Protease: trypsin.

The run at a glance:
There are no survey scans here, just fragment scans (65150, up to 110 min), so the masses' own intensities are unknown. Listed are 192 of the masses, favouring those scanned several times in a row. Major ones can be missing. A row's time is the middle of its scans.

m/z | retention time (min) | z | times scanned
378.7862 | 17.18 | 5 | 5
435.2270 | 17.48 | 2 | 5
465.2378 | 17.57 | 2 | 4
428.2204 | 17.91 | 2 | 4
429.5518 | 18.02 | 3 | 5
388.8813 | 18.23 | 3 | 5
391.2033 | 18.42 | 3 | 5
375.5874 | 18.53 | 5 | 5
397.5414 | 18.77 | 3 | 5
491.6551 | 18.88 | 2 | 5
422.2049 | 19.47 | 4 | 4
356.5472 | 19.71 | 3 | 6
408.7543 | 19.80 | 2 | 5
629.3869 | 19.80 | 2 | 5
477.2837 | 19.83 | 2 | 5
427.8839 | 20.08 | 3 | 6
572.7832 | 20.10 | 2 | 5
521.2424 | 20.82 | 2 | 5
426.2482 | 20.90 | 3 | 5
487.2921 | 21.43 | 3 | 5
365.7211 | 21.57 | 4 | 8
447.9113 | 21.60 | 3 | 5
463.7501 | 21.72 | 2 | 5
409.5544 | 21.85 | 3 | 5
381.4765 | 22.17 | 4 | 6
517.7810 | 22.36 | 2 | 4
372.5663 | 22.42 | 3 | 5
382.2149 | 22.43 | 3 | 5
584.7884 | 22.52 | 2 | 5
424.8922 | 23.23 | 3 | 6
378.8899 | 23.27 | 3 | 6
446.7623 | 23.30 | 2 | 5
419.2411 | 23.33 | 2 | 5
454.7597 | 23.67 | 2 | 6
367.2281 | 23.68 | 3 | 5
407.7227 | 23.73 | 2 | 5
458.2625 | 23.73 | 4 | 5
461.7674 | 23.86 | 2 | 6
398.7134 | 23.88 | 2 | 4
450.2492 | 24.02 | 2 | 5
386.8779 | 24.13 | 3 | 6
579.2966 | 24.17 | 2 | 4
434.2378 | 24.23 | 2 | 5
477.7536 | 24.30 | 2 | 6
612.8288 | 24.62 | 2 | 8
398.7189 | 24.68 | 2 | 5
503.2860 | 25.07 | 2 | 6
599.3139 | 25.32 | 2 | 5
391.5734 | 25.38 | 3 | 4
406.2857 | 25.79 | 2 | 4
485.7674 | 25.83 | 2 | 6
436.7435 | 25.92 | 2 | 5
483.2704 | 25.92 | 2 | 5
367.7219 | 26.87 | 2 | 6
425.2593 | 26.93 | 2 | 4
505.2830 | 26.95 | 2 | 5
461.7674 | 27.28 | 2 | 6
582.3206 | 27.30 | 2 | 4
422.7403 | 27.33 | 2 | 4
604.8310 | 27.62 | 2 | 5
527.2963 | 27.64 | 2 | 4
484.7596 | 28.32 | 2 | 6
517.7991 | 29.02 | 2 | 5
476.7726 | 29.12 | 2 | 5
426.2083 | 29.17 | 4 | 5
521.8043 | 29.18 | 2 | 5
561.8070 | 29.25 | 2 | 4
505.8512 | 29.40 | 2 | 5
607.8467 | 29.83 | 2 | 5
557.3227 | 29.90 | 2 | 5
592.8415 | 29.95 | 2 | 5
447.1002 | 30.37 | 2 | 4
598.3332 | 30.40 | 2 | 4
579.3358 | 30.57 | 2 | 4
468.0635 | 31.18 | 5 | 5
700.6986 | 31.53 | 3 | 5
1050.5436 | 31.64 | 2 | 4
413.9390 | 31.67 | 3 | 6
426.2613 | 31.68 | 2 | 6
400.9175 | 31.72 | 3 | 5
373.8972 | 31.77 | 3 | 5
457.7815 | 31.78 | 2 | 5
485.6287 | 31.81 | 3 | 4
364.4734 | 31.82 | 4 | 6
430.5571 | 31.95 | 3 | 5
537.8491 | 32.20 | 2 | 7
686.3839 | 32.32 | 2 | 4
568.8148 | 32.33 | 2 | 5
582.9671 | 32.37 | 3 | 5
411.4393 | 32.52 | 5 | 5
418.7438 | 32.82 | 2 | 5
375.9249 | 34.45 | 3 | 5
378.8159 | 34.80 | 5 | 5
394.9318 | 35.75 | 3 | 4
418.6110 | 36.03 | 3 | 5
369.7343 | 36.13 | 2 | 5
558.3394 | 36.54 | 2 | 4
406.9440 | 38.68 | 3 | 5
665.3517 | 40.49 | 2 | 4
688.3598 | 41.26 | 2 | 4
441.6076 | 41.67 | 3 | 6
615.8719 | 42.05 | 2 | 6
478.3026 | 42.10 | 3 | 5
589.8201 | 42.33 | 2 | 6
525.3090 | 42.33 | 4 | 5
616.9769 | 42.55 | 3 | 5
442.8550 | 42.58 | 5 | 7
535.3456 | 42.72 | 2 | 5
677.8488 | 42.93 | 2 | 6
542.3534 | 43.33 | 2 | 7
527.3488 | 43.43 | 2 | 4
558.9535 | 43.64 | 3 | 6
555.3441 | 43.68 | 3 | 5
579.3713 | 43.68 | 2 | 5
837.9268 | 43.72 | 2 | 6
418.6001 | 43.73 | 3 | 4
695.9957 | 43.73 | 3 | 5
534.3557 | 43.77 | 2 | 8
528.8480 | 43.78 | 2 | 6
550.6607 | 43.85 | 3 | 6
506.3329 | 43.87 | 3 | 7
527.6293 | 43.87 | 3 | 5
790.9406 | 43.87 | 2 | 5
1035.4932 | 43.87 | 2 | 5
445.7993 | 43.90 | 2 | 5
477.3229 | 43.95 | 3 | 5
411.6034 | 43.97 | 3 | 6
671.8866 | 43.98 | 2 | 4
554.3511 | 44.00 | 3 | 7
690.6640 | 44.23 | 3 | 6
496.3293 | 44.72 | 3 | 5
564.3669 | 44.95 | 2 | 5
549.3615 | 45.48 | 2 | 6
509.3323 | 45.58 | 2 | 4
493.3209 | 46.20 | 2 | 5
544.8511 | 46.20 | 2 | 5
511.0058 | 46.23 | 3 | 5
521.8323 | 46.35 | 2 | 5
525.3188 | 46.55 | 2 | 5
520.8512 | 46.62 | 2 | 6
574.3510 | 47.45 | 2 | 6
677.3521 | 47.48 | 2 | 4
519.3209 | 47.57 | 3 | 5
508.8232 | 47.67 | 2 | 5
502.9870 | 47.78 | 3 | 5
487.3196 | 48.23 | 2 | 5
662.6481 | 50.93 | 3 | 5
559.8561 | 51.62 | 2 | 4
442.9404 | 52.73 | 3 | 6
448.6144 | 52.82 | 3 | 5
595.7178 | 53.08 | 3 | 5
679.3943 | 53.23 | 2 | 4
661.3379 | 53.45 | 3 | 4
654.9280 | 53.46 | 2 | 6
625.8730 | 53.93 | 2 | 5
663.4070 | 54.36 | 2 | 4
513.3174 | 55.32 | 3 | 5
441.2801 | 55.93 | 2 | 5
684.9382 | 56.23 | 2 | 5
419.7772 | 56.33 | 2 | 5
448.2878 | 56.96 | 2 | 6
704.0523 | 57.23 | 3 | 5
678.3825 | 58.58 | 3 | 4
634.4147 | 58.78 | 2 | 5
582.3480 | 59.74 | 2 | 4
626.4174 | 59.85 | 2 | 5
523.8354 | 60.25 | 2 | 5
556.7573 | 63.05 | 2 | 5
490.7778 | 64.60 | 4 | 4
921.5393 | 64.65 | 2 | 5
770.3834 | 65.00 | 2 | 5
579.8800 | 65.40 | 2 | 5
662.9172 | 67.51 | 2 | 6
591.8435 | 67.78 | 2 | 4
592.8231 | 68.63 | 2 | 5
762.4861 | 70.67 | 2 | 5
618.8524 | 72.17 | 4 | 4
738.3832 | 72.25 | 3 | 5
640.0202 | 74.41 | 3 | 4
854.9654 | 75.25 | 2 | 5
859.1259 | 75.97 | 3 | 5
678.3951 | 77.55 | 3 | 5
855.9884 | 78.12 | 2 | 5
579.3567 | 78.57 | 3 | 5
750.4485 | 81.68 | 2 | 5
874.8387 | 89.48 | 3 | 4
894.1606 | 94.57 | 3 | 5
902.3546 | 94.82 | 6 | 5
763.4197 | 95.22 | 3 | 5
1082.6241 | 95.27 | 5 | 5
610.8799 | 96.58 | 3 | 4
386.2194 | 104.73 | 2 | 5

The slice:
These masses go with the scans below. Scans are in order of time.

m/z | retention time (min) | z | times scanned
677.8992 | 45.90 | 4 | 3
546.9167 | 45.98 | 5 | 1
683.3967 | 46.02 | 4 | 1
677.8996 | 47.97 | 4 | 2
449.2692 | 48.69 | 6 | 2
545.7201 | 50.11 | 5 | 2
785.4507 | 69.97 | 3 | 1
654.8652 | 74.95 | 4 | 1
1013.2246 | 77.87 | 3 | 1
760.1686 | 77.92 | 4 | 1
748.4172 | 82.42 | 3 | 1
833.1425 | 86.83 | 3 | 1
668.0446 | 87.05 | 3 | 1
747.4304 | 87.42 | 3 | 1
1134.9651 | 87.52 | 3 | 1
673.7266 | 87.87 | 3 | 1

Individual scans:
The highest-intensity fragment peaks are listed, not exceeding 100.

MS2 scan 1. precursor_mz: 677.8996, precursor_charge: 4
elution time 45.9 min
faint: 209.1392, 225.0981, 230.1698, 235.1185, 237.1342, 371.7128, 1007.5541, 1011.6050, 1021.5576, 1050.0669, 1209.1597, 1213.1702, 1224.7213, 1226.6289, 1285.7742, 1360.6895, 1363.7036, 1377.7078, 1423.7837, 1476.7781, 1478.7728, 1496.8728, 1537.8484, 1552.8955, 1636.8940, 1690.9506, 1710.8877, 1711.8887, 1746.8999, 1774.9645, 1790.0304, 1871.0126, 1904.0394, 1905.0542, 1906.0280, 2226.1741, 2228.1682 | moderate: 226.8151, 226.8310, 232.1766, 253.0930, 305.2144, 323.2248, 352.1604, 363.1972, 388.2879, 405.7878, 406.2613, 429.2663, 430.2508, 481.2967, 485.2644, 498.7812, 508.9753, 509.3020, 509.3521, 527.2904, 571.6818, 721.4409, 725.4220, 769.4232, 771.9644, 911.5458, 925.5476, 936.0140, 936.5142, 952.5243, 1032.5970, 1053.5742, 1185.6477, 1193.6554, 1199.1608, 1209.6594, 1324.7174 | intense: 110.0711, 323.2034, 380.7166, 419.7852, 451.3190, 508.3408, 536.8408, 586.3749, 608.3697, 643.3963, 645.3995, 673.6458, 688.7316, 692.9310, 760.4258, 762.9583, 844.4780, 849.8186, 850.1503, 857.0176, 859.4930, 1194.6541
Best hit: [TMTpro]-TK[TMTpro]PHVNVGTIGHVDHGK[TMTpro]
Probability: 99%
Fragment ions: 110.07 is imm. H | 209.14 is HV-CO internal | 225.10 is DH-CO internal | 235.12 is PH internal | 237.13 is HV internal | 253.09 is DH internal | 305.21 is intact tag | 323.20 is y3++ | 352.16 is HVD internal | 371.71 is y4-H2O++ | 380.72 is y4++ | 406.26 is b1 | 419.79 is b2++ | 429.27 is b6+++ | 430.25 is y5++ | 451.32 is y1 | 481.30 is b8+++ | 498.78 is y6++ | 508.34 is y2 | 527.29 is y7++ | 536.84 is b4++ | 571.68 is b11+++ | 586.37 is b5++ | 643.40 is b6++ | 645.40 is y3 | 673.65 is prec-NH3++++ | 688.73 is b14+++ | 692.93 is b7++ | 721.44 is b8++ | 760.43 is y4 | 762.96 is b9-H2O++ | 769.42 is y12++ | 771.96 is b9++ | 857.02 is b11++ | 859.49 is y5 | 925.55 is b12++ | 936.01 is y15++ | 936.51 is y15++ isotope | 1032.60 is b14++ | 1053.57 is y7 | 1285.77 is b6 | 1324.72 is y10 | 1423.78 is y11 | 1537.85 is y12 | 1636.89 is y13 | 1871.01 is y15

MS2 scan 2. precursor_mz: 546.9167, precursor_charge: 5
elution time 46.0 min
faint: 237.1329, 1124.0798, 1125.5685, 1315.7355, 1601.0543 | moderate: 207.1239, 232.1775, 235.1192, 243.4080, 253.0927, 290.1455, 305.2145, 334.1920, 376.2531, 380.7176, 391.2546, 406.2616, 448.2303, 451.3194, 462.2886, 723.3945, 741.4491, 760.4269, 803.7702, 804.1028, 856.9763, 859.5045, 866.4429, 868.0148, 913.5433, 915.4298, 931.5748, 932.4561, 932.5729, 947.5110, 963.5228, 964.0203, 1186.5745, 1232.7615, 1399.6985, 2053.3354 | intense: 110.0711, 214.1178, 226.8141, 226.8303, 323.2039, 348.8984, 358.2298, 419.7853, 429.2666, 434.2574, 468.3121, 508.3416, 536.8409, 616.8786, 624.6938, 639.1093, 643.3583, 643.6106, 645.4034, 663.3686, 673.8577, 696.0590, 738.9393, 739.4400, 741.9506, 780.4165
Best hit: unidentified

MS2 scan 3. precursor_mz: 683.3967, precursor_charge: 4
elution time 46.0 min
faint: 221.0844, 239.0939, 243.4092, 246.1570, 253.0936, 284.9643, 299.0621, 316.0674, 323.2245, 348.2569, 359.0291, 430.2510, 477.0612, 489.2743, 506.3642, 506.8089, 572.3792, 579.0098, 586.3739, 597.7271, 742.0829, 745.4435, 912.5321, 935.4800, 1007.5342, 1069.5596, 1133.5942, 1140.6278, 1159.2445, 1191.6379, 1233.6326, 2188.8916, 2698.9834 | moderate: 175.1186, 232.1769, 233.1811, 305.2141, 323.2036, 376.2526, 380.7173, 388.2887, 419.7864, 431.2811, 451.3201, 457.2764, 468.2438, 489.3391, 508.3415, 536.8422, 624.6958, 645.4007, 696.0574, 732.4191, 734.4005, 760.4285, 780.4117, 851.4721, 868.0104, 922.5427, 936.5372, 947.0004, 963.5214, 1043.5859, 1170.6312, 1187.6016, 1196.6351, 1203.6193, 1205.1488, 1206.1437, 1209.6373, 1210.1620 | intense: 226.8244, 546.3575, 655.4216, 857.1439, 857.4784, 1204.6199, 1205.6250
Best hit: unassigned

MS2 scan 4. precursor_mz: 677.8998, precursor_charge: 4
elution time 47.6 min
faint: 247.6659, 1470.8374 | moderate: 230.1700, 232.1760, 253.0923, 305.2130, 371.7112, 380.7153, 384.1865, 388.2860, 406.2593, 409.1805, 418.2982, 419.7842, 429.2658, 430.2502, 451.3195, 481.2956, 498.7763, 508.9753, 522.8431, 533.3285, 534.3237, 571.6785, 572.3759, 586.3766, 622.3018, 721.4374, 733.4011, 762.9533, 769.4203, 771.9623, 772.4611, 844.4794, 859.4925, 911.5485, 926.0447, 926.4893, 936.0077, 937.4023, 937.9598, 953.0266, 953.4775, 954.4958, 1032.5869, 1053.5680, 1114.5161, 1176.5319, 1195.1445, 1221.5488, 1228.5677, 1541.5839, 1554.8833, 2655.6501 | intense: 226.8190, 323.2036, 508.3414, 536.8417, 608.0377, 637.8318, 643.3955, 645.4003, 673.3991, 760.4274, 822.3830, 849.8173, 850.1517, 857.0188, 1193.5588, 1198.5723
The same precursor as scan 1, but 2 min later. The peaks in common include that scan's y4, y4++, y5, y5++, y6++, y7, y12++ and y15++.
Best hit: [TMTpro]-TK[TMTpro]PHVNVGTIGHVDHGK[TMTpro]
Probability: 99%
Fragment ions: 253.09 is DH internal | 305.21 is intact tag | 323.20 is y3++ | 371.71 is y4-H2O++ | 380.72 is y4++ | 406.26 is b1 | 409.18 is GHVD internal | 419.78 is b2++ | 429.27 is b6+++ | 430.25 is y5++ | 451.32 is y1 | 481.30 is b8+++ | 498.78 is y6++ | 508.34 is y2 | 536.84 is b4++ | 571.68 is b11+++ | 586.38 is b5++ | 643.40 is b6++ | 645.40 is y3 | 673.40 is prec-H2O++++ | 721.44 is b8++ | 760.43 is y4 | 762.95 is b9-H2O++ | 769.42 is y12++ | 771.96 is b9++ | 772.46 is b9++ isotope | 857.02 is b11++ | 859.49 is y5 | 936.01 is y15++ | 1032.59 is b14++ | 1053.57 is y7

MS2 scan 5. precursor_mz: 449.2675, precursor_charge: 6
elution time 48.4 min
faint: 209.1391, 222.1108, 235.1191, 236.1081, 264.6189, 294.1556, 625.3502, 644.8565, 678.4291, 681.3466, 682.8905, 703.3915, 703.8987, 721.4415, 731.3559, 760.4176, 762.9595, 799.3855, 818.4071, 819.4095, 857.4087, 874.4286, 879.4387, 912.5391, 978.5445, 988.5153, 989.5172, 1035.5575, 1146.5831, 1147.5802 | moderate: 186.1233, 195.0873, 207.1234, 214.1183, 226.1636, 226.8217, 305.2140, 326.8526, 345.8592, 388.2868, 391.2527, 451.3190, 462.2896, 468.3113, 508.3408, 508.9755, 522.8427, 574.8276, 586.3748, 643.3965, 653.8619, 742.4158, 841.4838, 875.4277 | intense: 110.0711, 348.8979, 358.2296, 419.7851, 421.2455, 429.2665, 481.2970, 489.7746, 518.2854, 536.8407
Compared with scan 1, the neutral mass is about 18.01 Da lighter. Shared peaks include that scan's b4++, b5++, b6++, b6+++, b8++, b8+++, y1 and y2. Shifted by that mass, divided by the ion's charge: that scan's y4 to 742.42, y5 to 841.48, y5++ to 421.25, y6++ to 489.77, y7 to 1035.56.
Best hit: [TMTpro]-TK[TMTpro]PHVNVGTIGHVD[Dehydrated]HGK[TMTpro]
Probability: 90%
Fragment ions: 110.07 is imm. H | 186.12 is VN-CO internal | 195.09 is GH internal | 207.12 is PH-CO internal | 214.12 is VN internal | 226.16 is y1++ | 235.12 is PH internal | 294.16 is GHV internal | 305.21 is intact tag | 326.85 is y6+++ | 345.86 is y7+++ | 358.23 is b4+++ | 391.25 is b5+++ | 419.79 is b2++ | 421.25 is y5++ | 429.27 is b6+++ | 451.32 is y1 | 462.29 is b7+++ | 468.31 is b3++ | 481.30 is b8+++ | 489.77 is y6++ | 508.34 is y2 | 518.29 is y7++ | 536.84 is b4++ | 574.83 is y8++ | 586.37 is b5++ | 625.35 is y9++ | 643.40 is b6++ | 644.86 is y10-H2O++ | 653.86 is y10++ | 703.39 is y11++ | 703.90 is y11++ isotope | 721.44 is b8++ | 742.42 is y4 | 760.42 is y12++ | 762.96 is b9-H2O++ | 841.48 is y5 | 978.54 is y6 | 1035.56 is y7

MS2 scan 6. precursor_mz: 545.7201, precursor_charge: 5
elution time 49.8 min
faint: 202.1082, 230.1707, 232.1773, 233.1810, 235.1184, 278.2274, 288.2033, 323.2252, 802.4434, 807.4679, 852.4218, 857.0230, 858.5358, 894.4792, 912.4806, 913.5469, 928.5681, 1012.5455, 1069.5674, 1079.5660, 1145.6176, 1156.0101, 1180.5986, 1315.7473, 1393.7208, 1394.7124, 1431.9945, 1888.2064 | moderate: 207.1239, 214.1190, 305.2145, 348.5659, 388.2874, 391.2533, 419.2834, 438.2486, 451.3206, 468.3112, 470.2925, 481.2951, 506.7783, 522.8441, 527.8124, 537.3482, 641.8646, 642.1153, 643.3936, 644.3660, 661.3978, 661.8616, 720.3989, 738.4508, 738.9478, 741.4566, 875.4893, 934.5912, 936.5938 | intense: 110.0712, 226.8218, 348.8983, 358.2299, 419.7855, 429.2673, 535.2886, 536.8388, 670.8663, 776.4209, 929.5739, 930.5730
Against scan 4, this peptide measures about 15.99 Da heavier. Shared peaks include that scan's b2++, b4++, b6++, b6+++, b8+++, b11++ and y1. Moved by the same mass, divided by the ion's charge: that scan's y3 to 661.40, y4 to 776.42, y5 to 875.49, y5++ to 438.25, y6++ to 506.78.
Best hit: [TMTpro]-TK[TMTpro]PHVNVGTIGHVDH[Oxidation]GK[TMTpro]
Probability: 75%
Other contenders: none of these - 25%
Fragment ions: 110.07 is imm. H | 207.12 is PH-CO internal | 214.12 is VN internal | 235.12 is PH internal | 305.21 is intact tag | 358.23 is b4+++ | 391.25 is b5+++ | 419.79 is b2++ | 429.27 is b6+++ | 438.25 is y5++ | 451.32 is y1 | 468.31 is b3++ | 481.30 is b8+++ | 506.78 is y6++ | 535.29 is y7++ | 536.84 is b4++ | 643.39 is b6++ | 644.37 is y3-NH3 | 661.40 is y3 | 661.86 is y10-H2O++ | 670.87 is y10++ | 720.40 is y11++ | 776.42 is y4 | 857.02 is b11++ | 875.49 is y5 | 1012.55 is y6 | 1069.57 is y7

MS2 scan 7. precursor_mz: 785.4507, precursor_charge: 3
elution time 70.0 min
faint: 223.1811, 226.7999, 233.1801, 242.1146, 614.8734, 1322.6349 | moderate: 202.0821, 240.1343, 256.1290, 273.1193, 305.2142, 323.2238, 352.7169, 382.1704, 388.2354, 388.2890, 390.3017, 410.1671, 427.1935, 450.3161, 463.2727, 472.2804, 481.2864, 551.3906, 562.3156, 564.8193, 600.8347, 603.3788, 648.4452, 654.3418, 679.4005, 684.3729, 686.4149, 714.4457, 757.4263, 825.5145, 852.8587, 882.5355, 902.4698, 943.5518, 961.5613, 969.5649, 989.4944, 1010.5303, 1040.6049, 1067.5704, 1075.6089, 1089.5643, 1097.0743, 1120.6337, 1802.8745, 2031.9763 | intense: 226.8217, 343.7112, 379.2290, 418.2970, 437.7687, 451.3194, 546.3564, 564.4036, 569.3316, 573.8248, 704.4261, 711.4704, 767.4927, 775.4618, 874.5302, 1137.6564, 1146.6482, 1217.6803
Best hit: [TMTpro]-LQGTAVSNAAPASGNFLK[TMTpro]
Probability: 99%
Fragment ions: 202.08 is SN internal | 240.13 is AAP internal | 256.13 is PAS internal | 273.12 is SNA internal | 305.21 is intact tag | 390.30 is a1 | 418.30 is b1 | 427.19 is PASGN internal | 451.32 is y1 | 546.36 is b2 | 564.40 is y2 | 569.33 is y8++ | 603.38 is b3 | 686.41 is b4-H2O | 704.43 is b4 | 711.47 is y3 | 775.46 is b5 | 825.51 is y4 | 874.53 is b6 | 882.54 is y5 | 943.55 is b7-H2O | 961.56 is b7 | 969.56 is y6 | 1040.60 is y7 | 1075.61 is b8 | 1120.63 is y8-NH3 | 1137.66 is y8 | 1146.65 is b9 | 1217.68 is b10

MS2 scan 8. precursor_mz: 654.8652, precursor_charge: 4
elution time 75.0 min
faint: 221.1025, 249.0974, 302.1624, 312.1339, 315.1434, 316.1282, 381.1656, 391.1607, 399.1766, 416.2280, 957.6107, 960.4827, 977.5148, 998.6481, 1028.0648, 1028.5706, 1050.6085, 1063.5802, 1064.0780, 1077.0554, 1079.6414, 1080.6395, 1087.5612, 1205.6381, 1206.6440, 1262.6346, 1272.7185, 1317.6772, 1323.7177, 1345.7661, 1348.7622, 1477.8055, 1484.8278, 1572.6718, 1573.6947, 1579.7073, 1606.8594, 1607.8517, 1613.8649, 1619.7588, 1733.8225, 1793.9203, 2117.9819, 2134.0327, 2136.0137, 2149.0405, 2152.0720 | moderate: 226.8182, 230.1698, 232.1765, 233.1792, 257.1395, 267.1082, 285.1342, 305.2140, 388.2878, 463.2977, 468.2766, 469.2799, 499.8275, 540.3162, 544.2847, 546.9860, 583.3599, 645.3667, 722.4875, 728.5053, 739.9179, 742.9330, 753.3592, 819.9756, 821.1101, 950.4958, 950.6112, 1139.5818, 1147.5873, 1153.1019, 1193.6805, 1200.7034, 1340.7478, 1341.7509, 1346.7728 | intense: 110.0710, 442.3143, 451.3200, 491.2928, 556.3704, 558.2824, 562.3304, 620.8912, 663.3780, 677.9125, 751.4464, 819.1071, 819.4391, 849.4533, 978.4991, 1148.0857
Best hit: [TMTpro]-WATWEHFNELDK[TMTpro]K[TMTpro]
Probability: 99%
Fragment ions: 110.07 is imm. H | 249.10 is EH-H2O internal | 257.14 is HF-CO internal | 267.11 is EH internal | 285.13 is HF internal | 305.21 is intact tag | 316.13 is WE internal | 391.16 is FNE internal | 399.18 is HFN internal | 442.31 is y2++ | 451.32 is y1 | 463.30 is a1 | 491.29 is b1 | 499.83 is y3++ | 546.99 is y8+++ | 556.37 is y4++ | 558.28 is b6++ | 562.33 is b2 | 620.89 is y5++ | 645.37 is b3-H2O | 663.38 is b3 | 677.91 is y6++ | 742.93 is y7-NH3++ | 751.45 is y7++ | 753.36 is b9++ | 819.98 is y8++ | 849.45 is b4 | 960.48 is b5-H2O | 978.50 is b5 | 998.65 is y3 | 1028.06 is y11++ | 1028.57 is y11++ isotope | 1063.58 is y12++ | 1064.08 is y12++ isotope | 1262.63 is b7 | 1733.82 is b11

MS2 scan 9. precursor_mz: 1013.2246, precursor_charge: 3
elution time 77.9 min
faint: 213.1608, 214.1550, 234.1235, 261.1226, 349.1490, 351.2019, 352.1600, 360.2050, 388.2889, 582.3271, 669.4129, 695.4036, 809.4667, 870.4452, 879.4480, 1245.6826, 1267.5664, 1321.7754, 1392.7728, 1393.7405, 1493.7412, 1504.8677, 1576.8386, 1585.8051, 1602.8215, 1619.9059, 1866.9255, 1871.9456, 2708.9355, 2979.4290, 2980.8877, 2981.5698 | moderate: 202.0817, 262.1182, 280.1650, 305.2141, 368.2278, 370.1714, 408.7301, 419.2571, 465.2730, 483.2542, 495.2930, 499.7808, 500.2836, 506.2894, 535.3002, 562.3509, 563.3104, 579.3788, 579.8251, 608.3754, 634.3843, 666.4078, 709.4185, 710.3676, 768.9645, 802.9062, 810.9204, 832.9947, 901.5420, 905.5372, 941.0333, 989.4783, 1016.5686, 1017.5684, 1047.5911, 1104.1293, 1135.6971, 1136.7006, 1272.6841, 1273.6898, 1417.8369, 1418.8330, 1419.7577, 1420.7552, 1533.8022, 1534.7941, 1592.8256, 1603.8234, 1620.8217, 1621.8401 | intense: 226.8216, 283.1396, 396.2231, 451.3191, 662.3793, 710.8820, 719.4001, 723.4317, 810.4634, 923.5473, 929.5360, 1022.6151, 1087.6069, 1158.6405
Best hit: [TMTpro]-NSGVGPLSAANFNSPGQIVISGSQK[TMTpro]
Probability: 99%
Fragment ions: 202.08 is NS internal | 213.16 is IV internal | 234.12 is NF-CO internal | 262.12 is NF internal | 283.14 is PGQ internal | 305.21 is intact tag | 349.15 is FNS internal | 370.17 is SPGQ internal | 396.22 is PGQI internal | 419.26 is b1 | 451.32 is y1 | 495.29 is PGQIV internal | 506.29 is b2 | 562.35 is y2-NH3 | 563.31 is b3 | 579.38 is y2 | 608.38 is PGQIVI internal | 634.38 is a4 | 662.38 is b4 | 666.41 is y3 | 709.42 is y11++ | 719.40 is b5 | 723.43 is y4 | 810.46 is y5 | 901.54 is a7 | 905.54 is y6-H2O | 923.55 is y6 | 929.54 is b7 | 1016.57 is b8 | 1017.57 is b8 isotope | 1022.62 is y7 | 1087.61 is b9 | 1135.70 is y8 | 1136.70 is y8 isotope | 1158.64 is b10 | 1272.68 is b11 | 1273.69 is b11 isotope | 1417.84 is y11 | 1418.83 is y11 isotope | 1419.76 is b12 | 1420.76 is b12 isotope | 1504.87 is y12 | 1533.80 is b13 | 1592.83 is a14 | 1602.82 is b14-H2O | 1620.82 is b14

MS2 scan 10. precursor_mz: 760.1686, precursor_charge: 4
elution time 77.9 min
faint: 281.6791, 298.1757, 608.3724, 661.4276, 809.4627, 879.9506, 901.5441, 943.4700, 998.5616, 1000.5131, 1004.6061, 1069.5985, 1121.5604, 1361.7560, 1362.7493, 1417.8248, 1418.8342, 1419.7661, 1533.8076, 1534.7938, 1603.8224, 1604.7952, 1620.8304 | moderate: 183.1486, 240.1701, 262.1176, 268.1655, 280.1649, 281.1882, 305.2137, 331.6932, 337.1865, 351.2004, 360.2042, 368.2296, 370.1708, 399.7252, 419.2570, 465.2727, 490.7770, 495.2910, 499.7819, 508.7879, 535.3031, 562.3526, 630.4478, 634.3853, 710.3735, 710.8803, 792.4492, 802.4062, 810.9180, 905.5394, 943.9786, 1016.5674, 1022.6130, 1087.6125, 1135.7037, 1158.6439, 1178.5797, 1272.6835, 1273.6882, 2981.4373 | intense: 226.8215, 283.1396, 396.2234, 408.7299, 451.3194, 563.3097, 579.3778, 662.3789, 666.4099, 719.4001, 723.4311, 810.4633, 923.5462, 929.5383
The same neutral mass as scan 9, in a different charge state and at about the same time. The peaks in common include scan 9's y2, y3, y4, y5, y6, y7, y8 and y11.
Best hit: [TMTpro]-NSGVGPLSAANFNSPGQIVISGSQK[TMTpro]
Probability: 99%
Fragment ions: 262.12 is NF internal | 268.17 is GPL internal | 280.16 is PLS-H2O internal | 281.68 is y2-NH3++ | 283.14 is PGQ internal | 298.18 is PLS internal | 305.21 is intact tag | 370.17 is SPGQ internal | 396.22 is PGQI internal | 419.26 is b1 | 451.32 is y1 | 495.29 is PGQIV internal | 562.35 is y2-NH3 | 563.31 is b3 | 579.38 is y2 | 608.37 is PGQIVI internal | 634.39 is a4 | 662.38 is b4 | 666.41 is y3 | 719.40 is b5 | 723.43 is y4 | 792.45 is y5-H2O | 810.46 is y5 | 901.54 is a7 | 905.54 is y6-H2O | 923.55 is y6 | 929.54 is b7 | 998.56 is b8-H2O | 1004.61 is y7-H2O | 1016.57 is b8 | 1022.61 is y7 | 1069.60 is b9-H2O | 1087.61 is b9 | 1135.70 is y8 | 1158.64 is b10 | 1272.68 is b11 | 1273.69 is b11 isotope | 1417.82 is y11 | 1418.83 is y11 isotope | 1419.77 is b12 | 1533.81 is b13 | 1620.83 is b14

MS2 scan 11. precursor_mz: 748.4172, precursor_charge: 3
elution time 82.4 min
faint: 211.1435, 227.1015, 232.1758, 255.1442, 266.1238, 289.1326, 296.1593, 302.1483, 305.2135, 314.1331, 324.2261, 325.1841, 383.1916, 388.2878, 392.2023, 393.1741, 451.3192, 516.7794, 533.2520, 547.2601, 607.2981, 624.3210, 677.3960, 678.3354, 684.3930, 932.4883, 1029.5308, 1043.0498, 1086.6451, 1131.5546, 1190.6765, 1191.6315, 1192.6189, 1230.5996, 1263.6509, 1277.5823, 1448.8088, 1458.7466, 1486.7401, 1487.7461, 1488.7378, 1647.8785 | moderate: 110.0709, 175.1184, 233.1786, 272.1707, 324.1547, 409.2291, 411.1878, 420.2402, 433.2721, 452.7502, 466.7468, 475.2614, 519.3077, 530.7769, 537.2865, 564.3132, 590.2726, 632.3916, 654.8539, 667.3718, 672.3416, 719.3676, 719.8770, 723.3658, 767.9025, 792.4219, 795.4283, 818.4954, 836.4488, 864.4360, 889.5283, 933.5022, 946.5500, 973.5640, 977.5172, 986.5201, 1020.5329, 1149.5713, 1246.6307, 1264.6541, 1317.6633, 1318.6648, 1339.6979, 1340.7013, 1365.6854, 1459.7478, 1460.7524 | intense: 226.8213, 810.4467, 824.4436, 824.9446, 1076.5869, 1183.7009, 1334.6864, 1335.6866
Best hit: [TMTpro]-FSQQHQPLLVSLESLGR
Probability: 90%
Fragment ions: 110.07 is imm. H | 175.12 is y1 | 305.21 is intact tag | 466.75 is b5++ | 530.78 is b6++ | 667.37 is b3 | 795.43 is b4 | 932.49 is b5 | 973.56 is y9 | 1086.65 is y10 | 1183.70 is y11 | 1448.81 is y13
Probable second peptide in the scan: [TMTpro]-GAMLDVFNREPLPPESPLWQHPR, 4+, precursor 748.40. Ions: 272.17 is y2 | 409.23 is y3 | 433.27 is b2 | 537.29 is y4 | 564.31 is b3 | 677.40 is b4 | 723.37 is y5 | 792.42 is b5 | 836.45 is y6 | 933.50 is y7 | 1020.53 is y8 | 1149.57 is y9 | 1246.63 is y10 | 1647.88 is b12

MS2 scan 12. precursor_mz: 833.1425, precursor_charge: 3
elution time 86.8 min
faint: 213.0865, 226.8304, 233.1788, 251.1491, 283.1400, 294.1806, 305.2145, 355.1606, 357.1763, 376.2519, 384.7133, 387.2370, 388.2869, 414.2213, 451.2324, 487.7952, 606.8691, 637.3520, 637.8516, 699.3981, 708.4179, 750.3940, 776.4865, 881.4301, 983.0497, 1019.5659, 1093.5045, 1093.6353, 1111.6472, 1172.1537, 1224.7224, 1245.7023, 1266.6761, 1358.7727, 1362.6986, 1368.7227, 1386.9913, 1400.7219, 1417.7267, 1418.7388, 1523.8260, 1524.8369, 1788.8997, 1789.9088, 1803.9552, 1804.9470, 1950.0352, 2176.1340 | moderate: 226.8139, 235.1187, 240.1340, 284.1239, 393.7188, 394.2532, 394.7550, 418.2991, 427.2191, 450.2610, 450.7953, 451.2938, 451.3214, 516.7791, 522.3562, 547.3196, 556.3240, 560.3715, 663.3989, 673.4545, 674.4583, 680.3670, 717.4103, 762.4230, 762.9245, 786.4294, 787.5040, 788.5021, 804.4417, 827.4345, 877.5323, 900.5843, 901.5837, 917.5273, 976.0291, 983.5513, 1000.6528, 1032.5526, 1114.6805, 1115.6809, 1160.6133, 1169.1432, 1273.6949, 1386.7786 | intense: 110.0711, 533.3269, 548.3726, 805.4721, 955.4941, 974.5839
Best hit: [TMTpro]-LDPSSLDQLLHPTLDPK[TMTpro]
Probability: 99%
Fragment ions: 110.07 is imm. H | 213.09 is DP internal | 235.12 is HP internal | 251.15 is LH internal | 305.21 is intact tag | 357.18 is LDQ internal | 418.30 is b1 | 427.22 is PTLD internal | 451.32 is y1 | 487.80 is y6++ | 533.33 is b2 | 547.32 is y7-H2O++ | 548.37 is y2 | 556.32 is y7++ | 663.40 is y3 | 699.40 is b4-H2O | 717.41 is b4 | 762.42 is b11++ | 762.92 is b11++ isotope | 776.49 is y4 | 786.43 is b5-H2O | 804.44 is b5 | 877.53 is y5 | 917.53 is b6 | 974.58 is y6 | 983.05 is y15++ | 983.55 is y15++ isotope | 1032.55 is b7 | 1093.64 is y7-H2O | 1111.65 is y7 | 1160.61 is b8 | 1224.72 is y8 | 1245.70 is a9 | 1273.69 is b9 | 1386.78 is b10 | 1523.83 is b11 | 1524.84 is b11 isotope | 1950.04 is b15

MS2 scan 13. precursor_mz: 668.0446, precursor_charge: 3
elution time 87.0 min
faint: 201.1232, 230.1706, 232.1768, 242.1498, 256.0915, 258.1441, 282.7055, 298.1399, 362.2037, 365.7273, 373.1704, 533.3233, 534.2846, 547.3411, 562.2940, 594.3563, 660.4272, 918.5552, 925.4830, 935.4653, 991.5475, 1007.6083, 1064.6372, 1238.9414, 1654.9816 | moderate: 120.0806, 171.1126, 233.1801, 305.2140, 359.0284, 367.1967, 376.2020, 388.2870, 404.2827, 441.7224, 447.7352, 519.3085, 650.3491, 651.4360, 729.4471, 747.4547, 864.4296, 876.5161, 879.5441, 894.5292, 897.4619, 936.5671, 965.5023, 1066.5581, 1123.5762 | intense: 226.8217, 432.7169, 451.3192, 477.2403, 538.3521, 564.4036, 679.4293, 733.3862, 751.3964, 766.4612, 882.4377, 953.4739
Best hit: [TMTpro]-VDMTMALGLSDIK[TMTpro]
Probability: 99%
Fragment ions: 171.11 is LG internal | 201.12 is LS internal | 242.15 is ALG internal | 258.14 is GLS internal | 282.71 is y2++ | 305.21 is intact tag | 373.17 is GLSD internal | 404.28 is b1 | 451.32 is y1 | 519.31 is b2 | 564.40 is y2 | 650.35 is b3 | 679.43 is y3 | 733.39 is b4-H2O | 751.40 is b4 | 766.46 is y4 | 864.43 is b5-H2O | 879.54 is y5 | 882.44 is b5 | 918.56 is y6-H2O | 925.48 is a6 | 935.47 is b6-H2O | 936.57 is y6 | 953.47 is b6 | 1066.56 is b7 | 1123.58 is b8
Probable second peptide in the scan: [TMTpro]-IELSFIGTDALSK[TMTpro], 3+, precursor 668.06. Ions: 538.35 is y2 | 547.34 is b2 | 651.44 is y3 | 660.43 is b3 | 747.45 is b4 | 894.53 is b5 | 1007.61 is b6

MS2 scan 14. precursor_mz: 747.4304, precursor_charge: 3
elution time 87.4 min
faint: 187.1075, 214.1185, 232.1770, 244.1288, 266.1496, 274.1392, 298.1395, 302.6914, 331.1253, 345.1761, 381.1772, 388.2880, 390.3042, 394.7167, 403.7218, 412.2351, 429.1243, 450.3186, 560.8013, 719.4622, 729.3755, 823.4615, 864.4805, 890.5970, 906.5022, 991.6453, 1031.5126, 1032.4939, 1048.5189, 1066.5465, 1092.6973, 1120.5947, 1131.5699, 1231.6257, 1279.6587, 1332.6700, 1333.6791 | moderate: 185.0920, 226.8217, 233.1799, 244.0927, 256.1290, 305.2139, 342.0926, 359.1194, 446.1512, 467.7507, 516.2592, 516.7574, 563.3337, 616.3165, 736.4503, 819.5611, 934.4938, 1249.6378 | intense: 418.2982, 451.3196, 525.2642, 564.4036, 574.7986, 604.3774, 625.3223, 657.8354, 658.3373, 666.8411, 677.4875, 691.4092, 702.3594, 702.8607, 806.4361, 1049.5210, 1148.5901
Best hit: [TMTpro]-LWSDQDVTTAAALLK[TMTpro]
Probability: 99%
Fragment ions: 214.12 is AAA internal | 244.09 is DQ internal | 244.13 is TAA internal | 256.13 is TTA-H2O internal | 274.14 is TTA internal | 305.21 is intact tag | 331.13 is SDQ internal | 345.18 is TTAA internal | 359.12 is DQD internal | 390.30 is a1 | 418.30 is b1 | 446.15 is SDQD internal | 451.32 is y1 | 564.40 is y2 | 604.38 is b2 | 677.49 is y3 | 691.41 is b3 | 806.44 is b4 | 819.56 is y5 | 890.60 is y6 | 906.50 is a5 | 934.49 is b5 | 991.65 is y7 | 1031.51 is b6-H2O | 1032.49 is b6-NH3 | 1049.52 is b6 | 1092.70 is y8 | 1120.59 is a7 | 1131.57 is b7-NH3 | 1148.59 is b7 | 1231.63 is b8-H2O | 1249.64 is b8 | 1332.67 is b9-H2O | 1333.68 is b9-H2O isotope

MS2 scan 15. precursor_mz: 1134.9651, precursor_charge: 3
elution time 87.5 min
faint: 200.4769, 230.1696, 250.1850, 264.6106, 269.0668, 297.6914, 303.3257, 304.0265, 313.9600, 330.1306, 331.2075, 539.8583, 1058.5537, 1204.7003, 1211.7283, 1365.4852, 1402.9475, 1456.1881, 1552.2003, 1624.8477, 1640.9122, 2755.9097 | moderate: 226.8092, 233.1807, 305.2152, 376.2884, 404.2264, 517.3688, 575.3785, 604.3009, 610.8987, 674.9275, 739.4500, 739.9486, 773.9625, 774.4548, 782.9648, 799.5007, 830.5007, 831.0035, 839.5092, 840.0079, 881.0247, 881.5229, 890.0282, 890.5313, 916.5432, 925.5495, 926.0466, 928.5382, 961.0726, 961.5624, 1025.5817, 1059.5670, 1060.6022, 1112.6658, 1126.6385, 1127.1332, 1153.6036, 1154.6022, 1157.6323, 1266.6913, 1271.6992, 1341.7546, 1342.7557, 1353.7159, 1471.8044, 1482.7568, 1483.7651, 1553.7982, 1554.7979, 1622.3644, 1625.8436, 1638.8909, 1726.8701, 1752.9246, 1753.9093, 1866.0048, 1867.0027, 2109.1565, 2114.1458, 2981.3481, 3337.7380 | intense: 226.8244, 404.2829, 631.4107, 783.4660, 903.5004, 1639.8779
Best hit: [TMTpro]-LK[TMTpro]VEAAQESLTAAESLSYPTLNFVGR
Probability: 98%
Fragment ions: 305.22 is intact tag | 331.21 is y3 | 539.86 is b4++ | 575.38 is b5++ | 610.90 is b6++ | 674.93 is b7++ | 739.45 is b8++ | 739.95 is b8++ isotope | 773.96 is b9-H2O++ | 774.45 is b9-NH3++ | 782.96 is b9++ | 783.47 is b9++ isotope | 830.50 is b10-H2O++ | 831.00 is b10-NH3++ | 839.51 is b10++ | 840.01 is b10++ isotope | 881.02 is b11-H2O++ | 881.52 is b11-NH3++ | 890.03 is b11++ | 890.53 is b11++ isotope | 903.50 is y8 | 916.54 is b12-H2O++ | 925.55 is b12++ | 926.05 is b12++ isotope | 961.07 is b13++ | 1025.58 is b14++ | 1060.60 is b15-NH3++ | 1153.60 is y10 | 1154.60 is y10 isotope | 1266.69 is y11 | 1353.72 is y12 | 1482.76 is y13 | 1483.77 is y13 isotope | 1553.80 is y14 | 1554.80 is y14 isotope | 1624.85 is y15
Probable second peptide in the scan: [TMTpro]-VINPAEAIVNLNLAEQTR, 2+, precursor 1135.15. Ions: 404.23 is y3 | 517.37 is b2 | 631.41 is b3 | 799.50 is b5 | 928.54 is b6 | 1112.67 is b8 | 1157.63 is y10 | 1211.73 is b9 | 1341.75 is y12 | 1638.89 is y15 | 1752.92 is y16 | 1866.00 is y17

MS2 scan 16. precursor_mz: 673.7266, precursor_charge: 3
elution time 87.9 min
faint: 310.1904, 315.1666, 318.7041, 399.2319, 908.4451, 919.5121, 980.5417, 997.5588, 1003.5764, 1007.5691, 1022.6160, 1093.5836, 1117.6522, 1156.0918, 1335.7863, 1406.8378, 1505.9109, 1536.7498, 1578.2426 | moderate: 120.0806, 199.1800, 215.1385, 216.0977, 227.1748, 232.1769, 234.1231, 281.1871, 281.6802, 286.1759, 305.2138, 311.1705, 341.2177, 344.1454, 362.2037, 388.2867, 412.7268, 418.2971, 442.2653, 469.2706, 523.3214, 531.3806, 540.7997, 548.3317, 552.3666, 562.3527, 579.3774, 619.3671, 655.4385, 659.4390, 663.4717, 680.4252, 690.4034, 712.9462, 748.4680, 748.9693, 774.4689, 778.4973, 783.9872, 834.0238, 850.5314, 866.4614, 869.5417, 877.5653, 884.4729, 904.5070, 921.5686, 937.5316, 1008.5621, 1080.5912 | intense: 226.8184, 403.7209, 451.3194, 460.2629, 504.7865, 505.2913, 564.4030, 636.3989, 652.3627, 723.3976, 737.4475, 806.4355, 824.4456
Best hit: ILNTVVDEITAITGQK[TMTpro]
Probability: 99%
Fragment ions: 199.18 is a2 | 227.17 is b2 | 281.68 is y2-NH3++ | 286.18 is ITA internal | 305.21 is intact tag | 310.19 is y3-NH3++ | 315.17 is NTV internal | 318.70 is y3++ | 341.22 is b3 | 344.15 is VDE internal | 442.27 is b4 | 451.32 is y1 | 523.32 is b5-H2O | 562.35 is y2-NH3 | 579.38 is y2 | 619.37 is y3-NH3 | 636.40 is y3 | 737.45 is y4 | 850.53 is y5 | 866.46 is b8-H2O | 884.47 is b8 | 921.57 is y6 | 997.56 is b9 | 1022.62 is y7 | 1080.59 is b10-H2O

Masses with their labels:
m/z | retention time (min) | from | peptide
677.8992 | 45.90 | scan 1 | [TMTpro]-TK[TMTpro]PHVNVGTIGHVDHGK[TMTpro]
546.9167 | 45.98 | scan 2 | unknown
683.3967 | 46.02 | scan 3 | unknown
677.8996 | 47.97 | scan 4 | [TMTpro]-TK[TMTpro]PHVNVGTIGHVDHGK[TMTpro]
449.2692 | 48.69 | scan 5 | [TMTpro]-TK[TMTpro]PHVNVGTIGHVD[Dehydrated]HGK[TMTpro]
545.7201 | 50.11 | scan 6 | [TMTpro]-TK[TMTpro]PHVNVGTIGHVDH[Oxidation]GK[TMTpro] (uncertain)
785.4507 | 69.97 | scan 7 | [TMTpro]-LQGTAVSNAAPASGNFLK[TMTpro]
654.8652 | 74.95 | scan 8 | [TMTpro]-WATWEHFNELDK[TMTpro]K[TMTpro]
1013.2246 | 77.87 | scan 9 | [TMTpro]-NSGVGPLSAANFNSPGQIVISGSQK[TMTpro]
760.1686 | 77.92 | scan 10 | [TMTpro]-NSGVGPLSAANFNSPGQIVISGSQK[TMTpro]
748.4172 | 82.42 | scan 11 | [TMTpro]-FSQQHQPLLVSLESLGR
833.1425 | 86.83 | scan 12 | [TMTpro]-LDPSSLDQLLHPTLDPK[TMTpro]
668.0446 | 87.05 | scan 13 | [TMTpro]-VDMTMALGLSDIK[TMTpro]
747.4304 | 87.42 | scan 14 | [TMTpro]-LWSDQDVTTAAALLK[TMTpro]
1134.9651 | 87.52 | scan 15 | [TMTpro]-LK[TMTpro]VEAAQESLTAAESLSYPTLNFVGR
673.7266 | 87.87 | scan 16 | ILNTVVDEITAITGQK[TMTpro]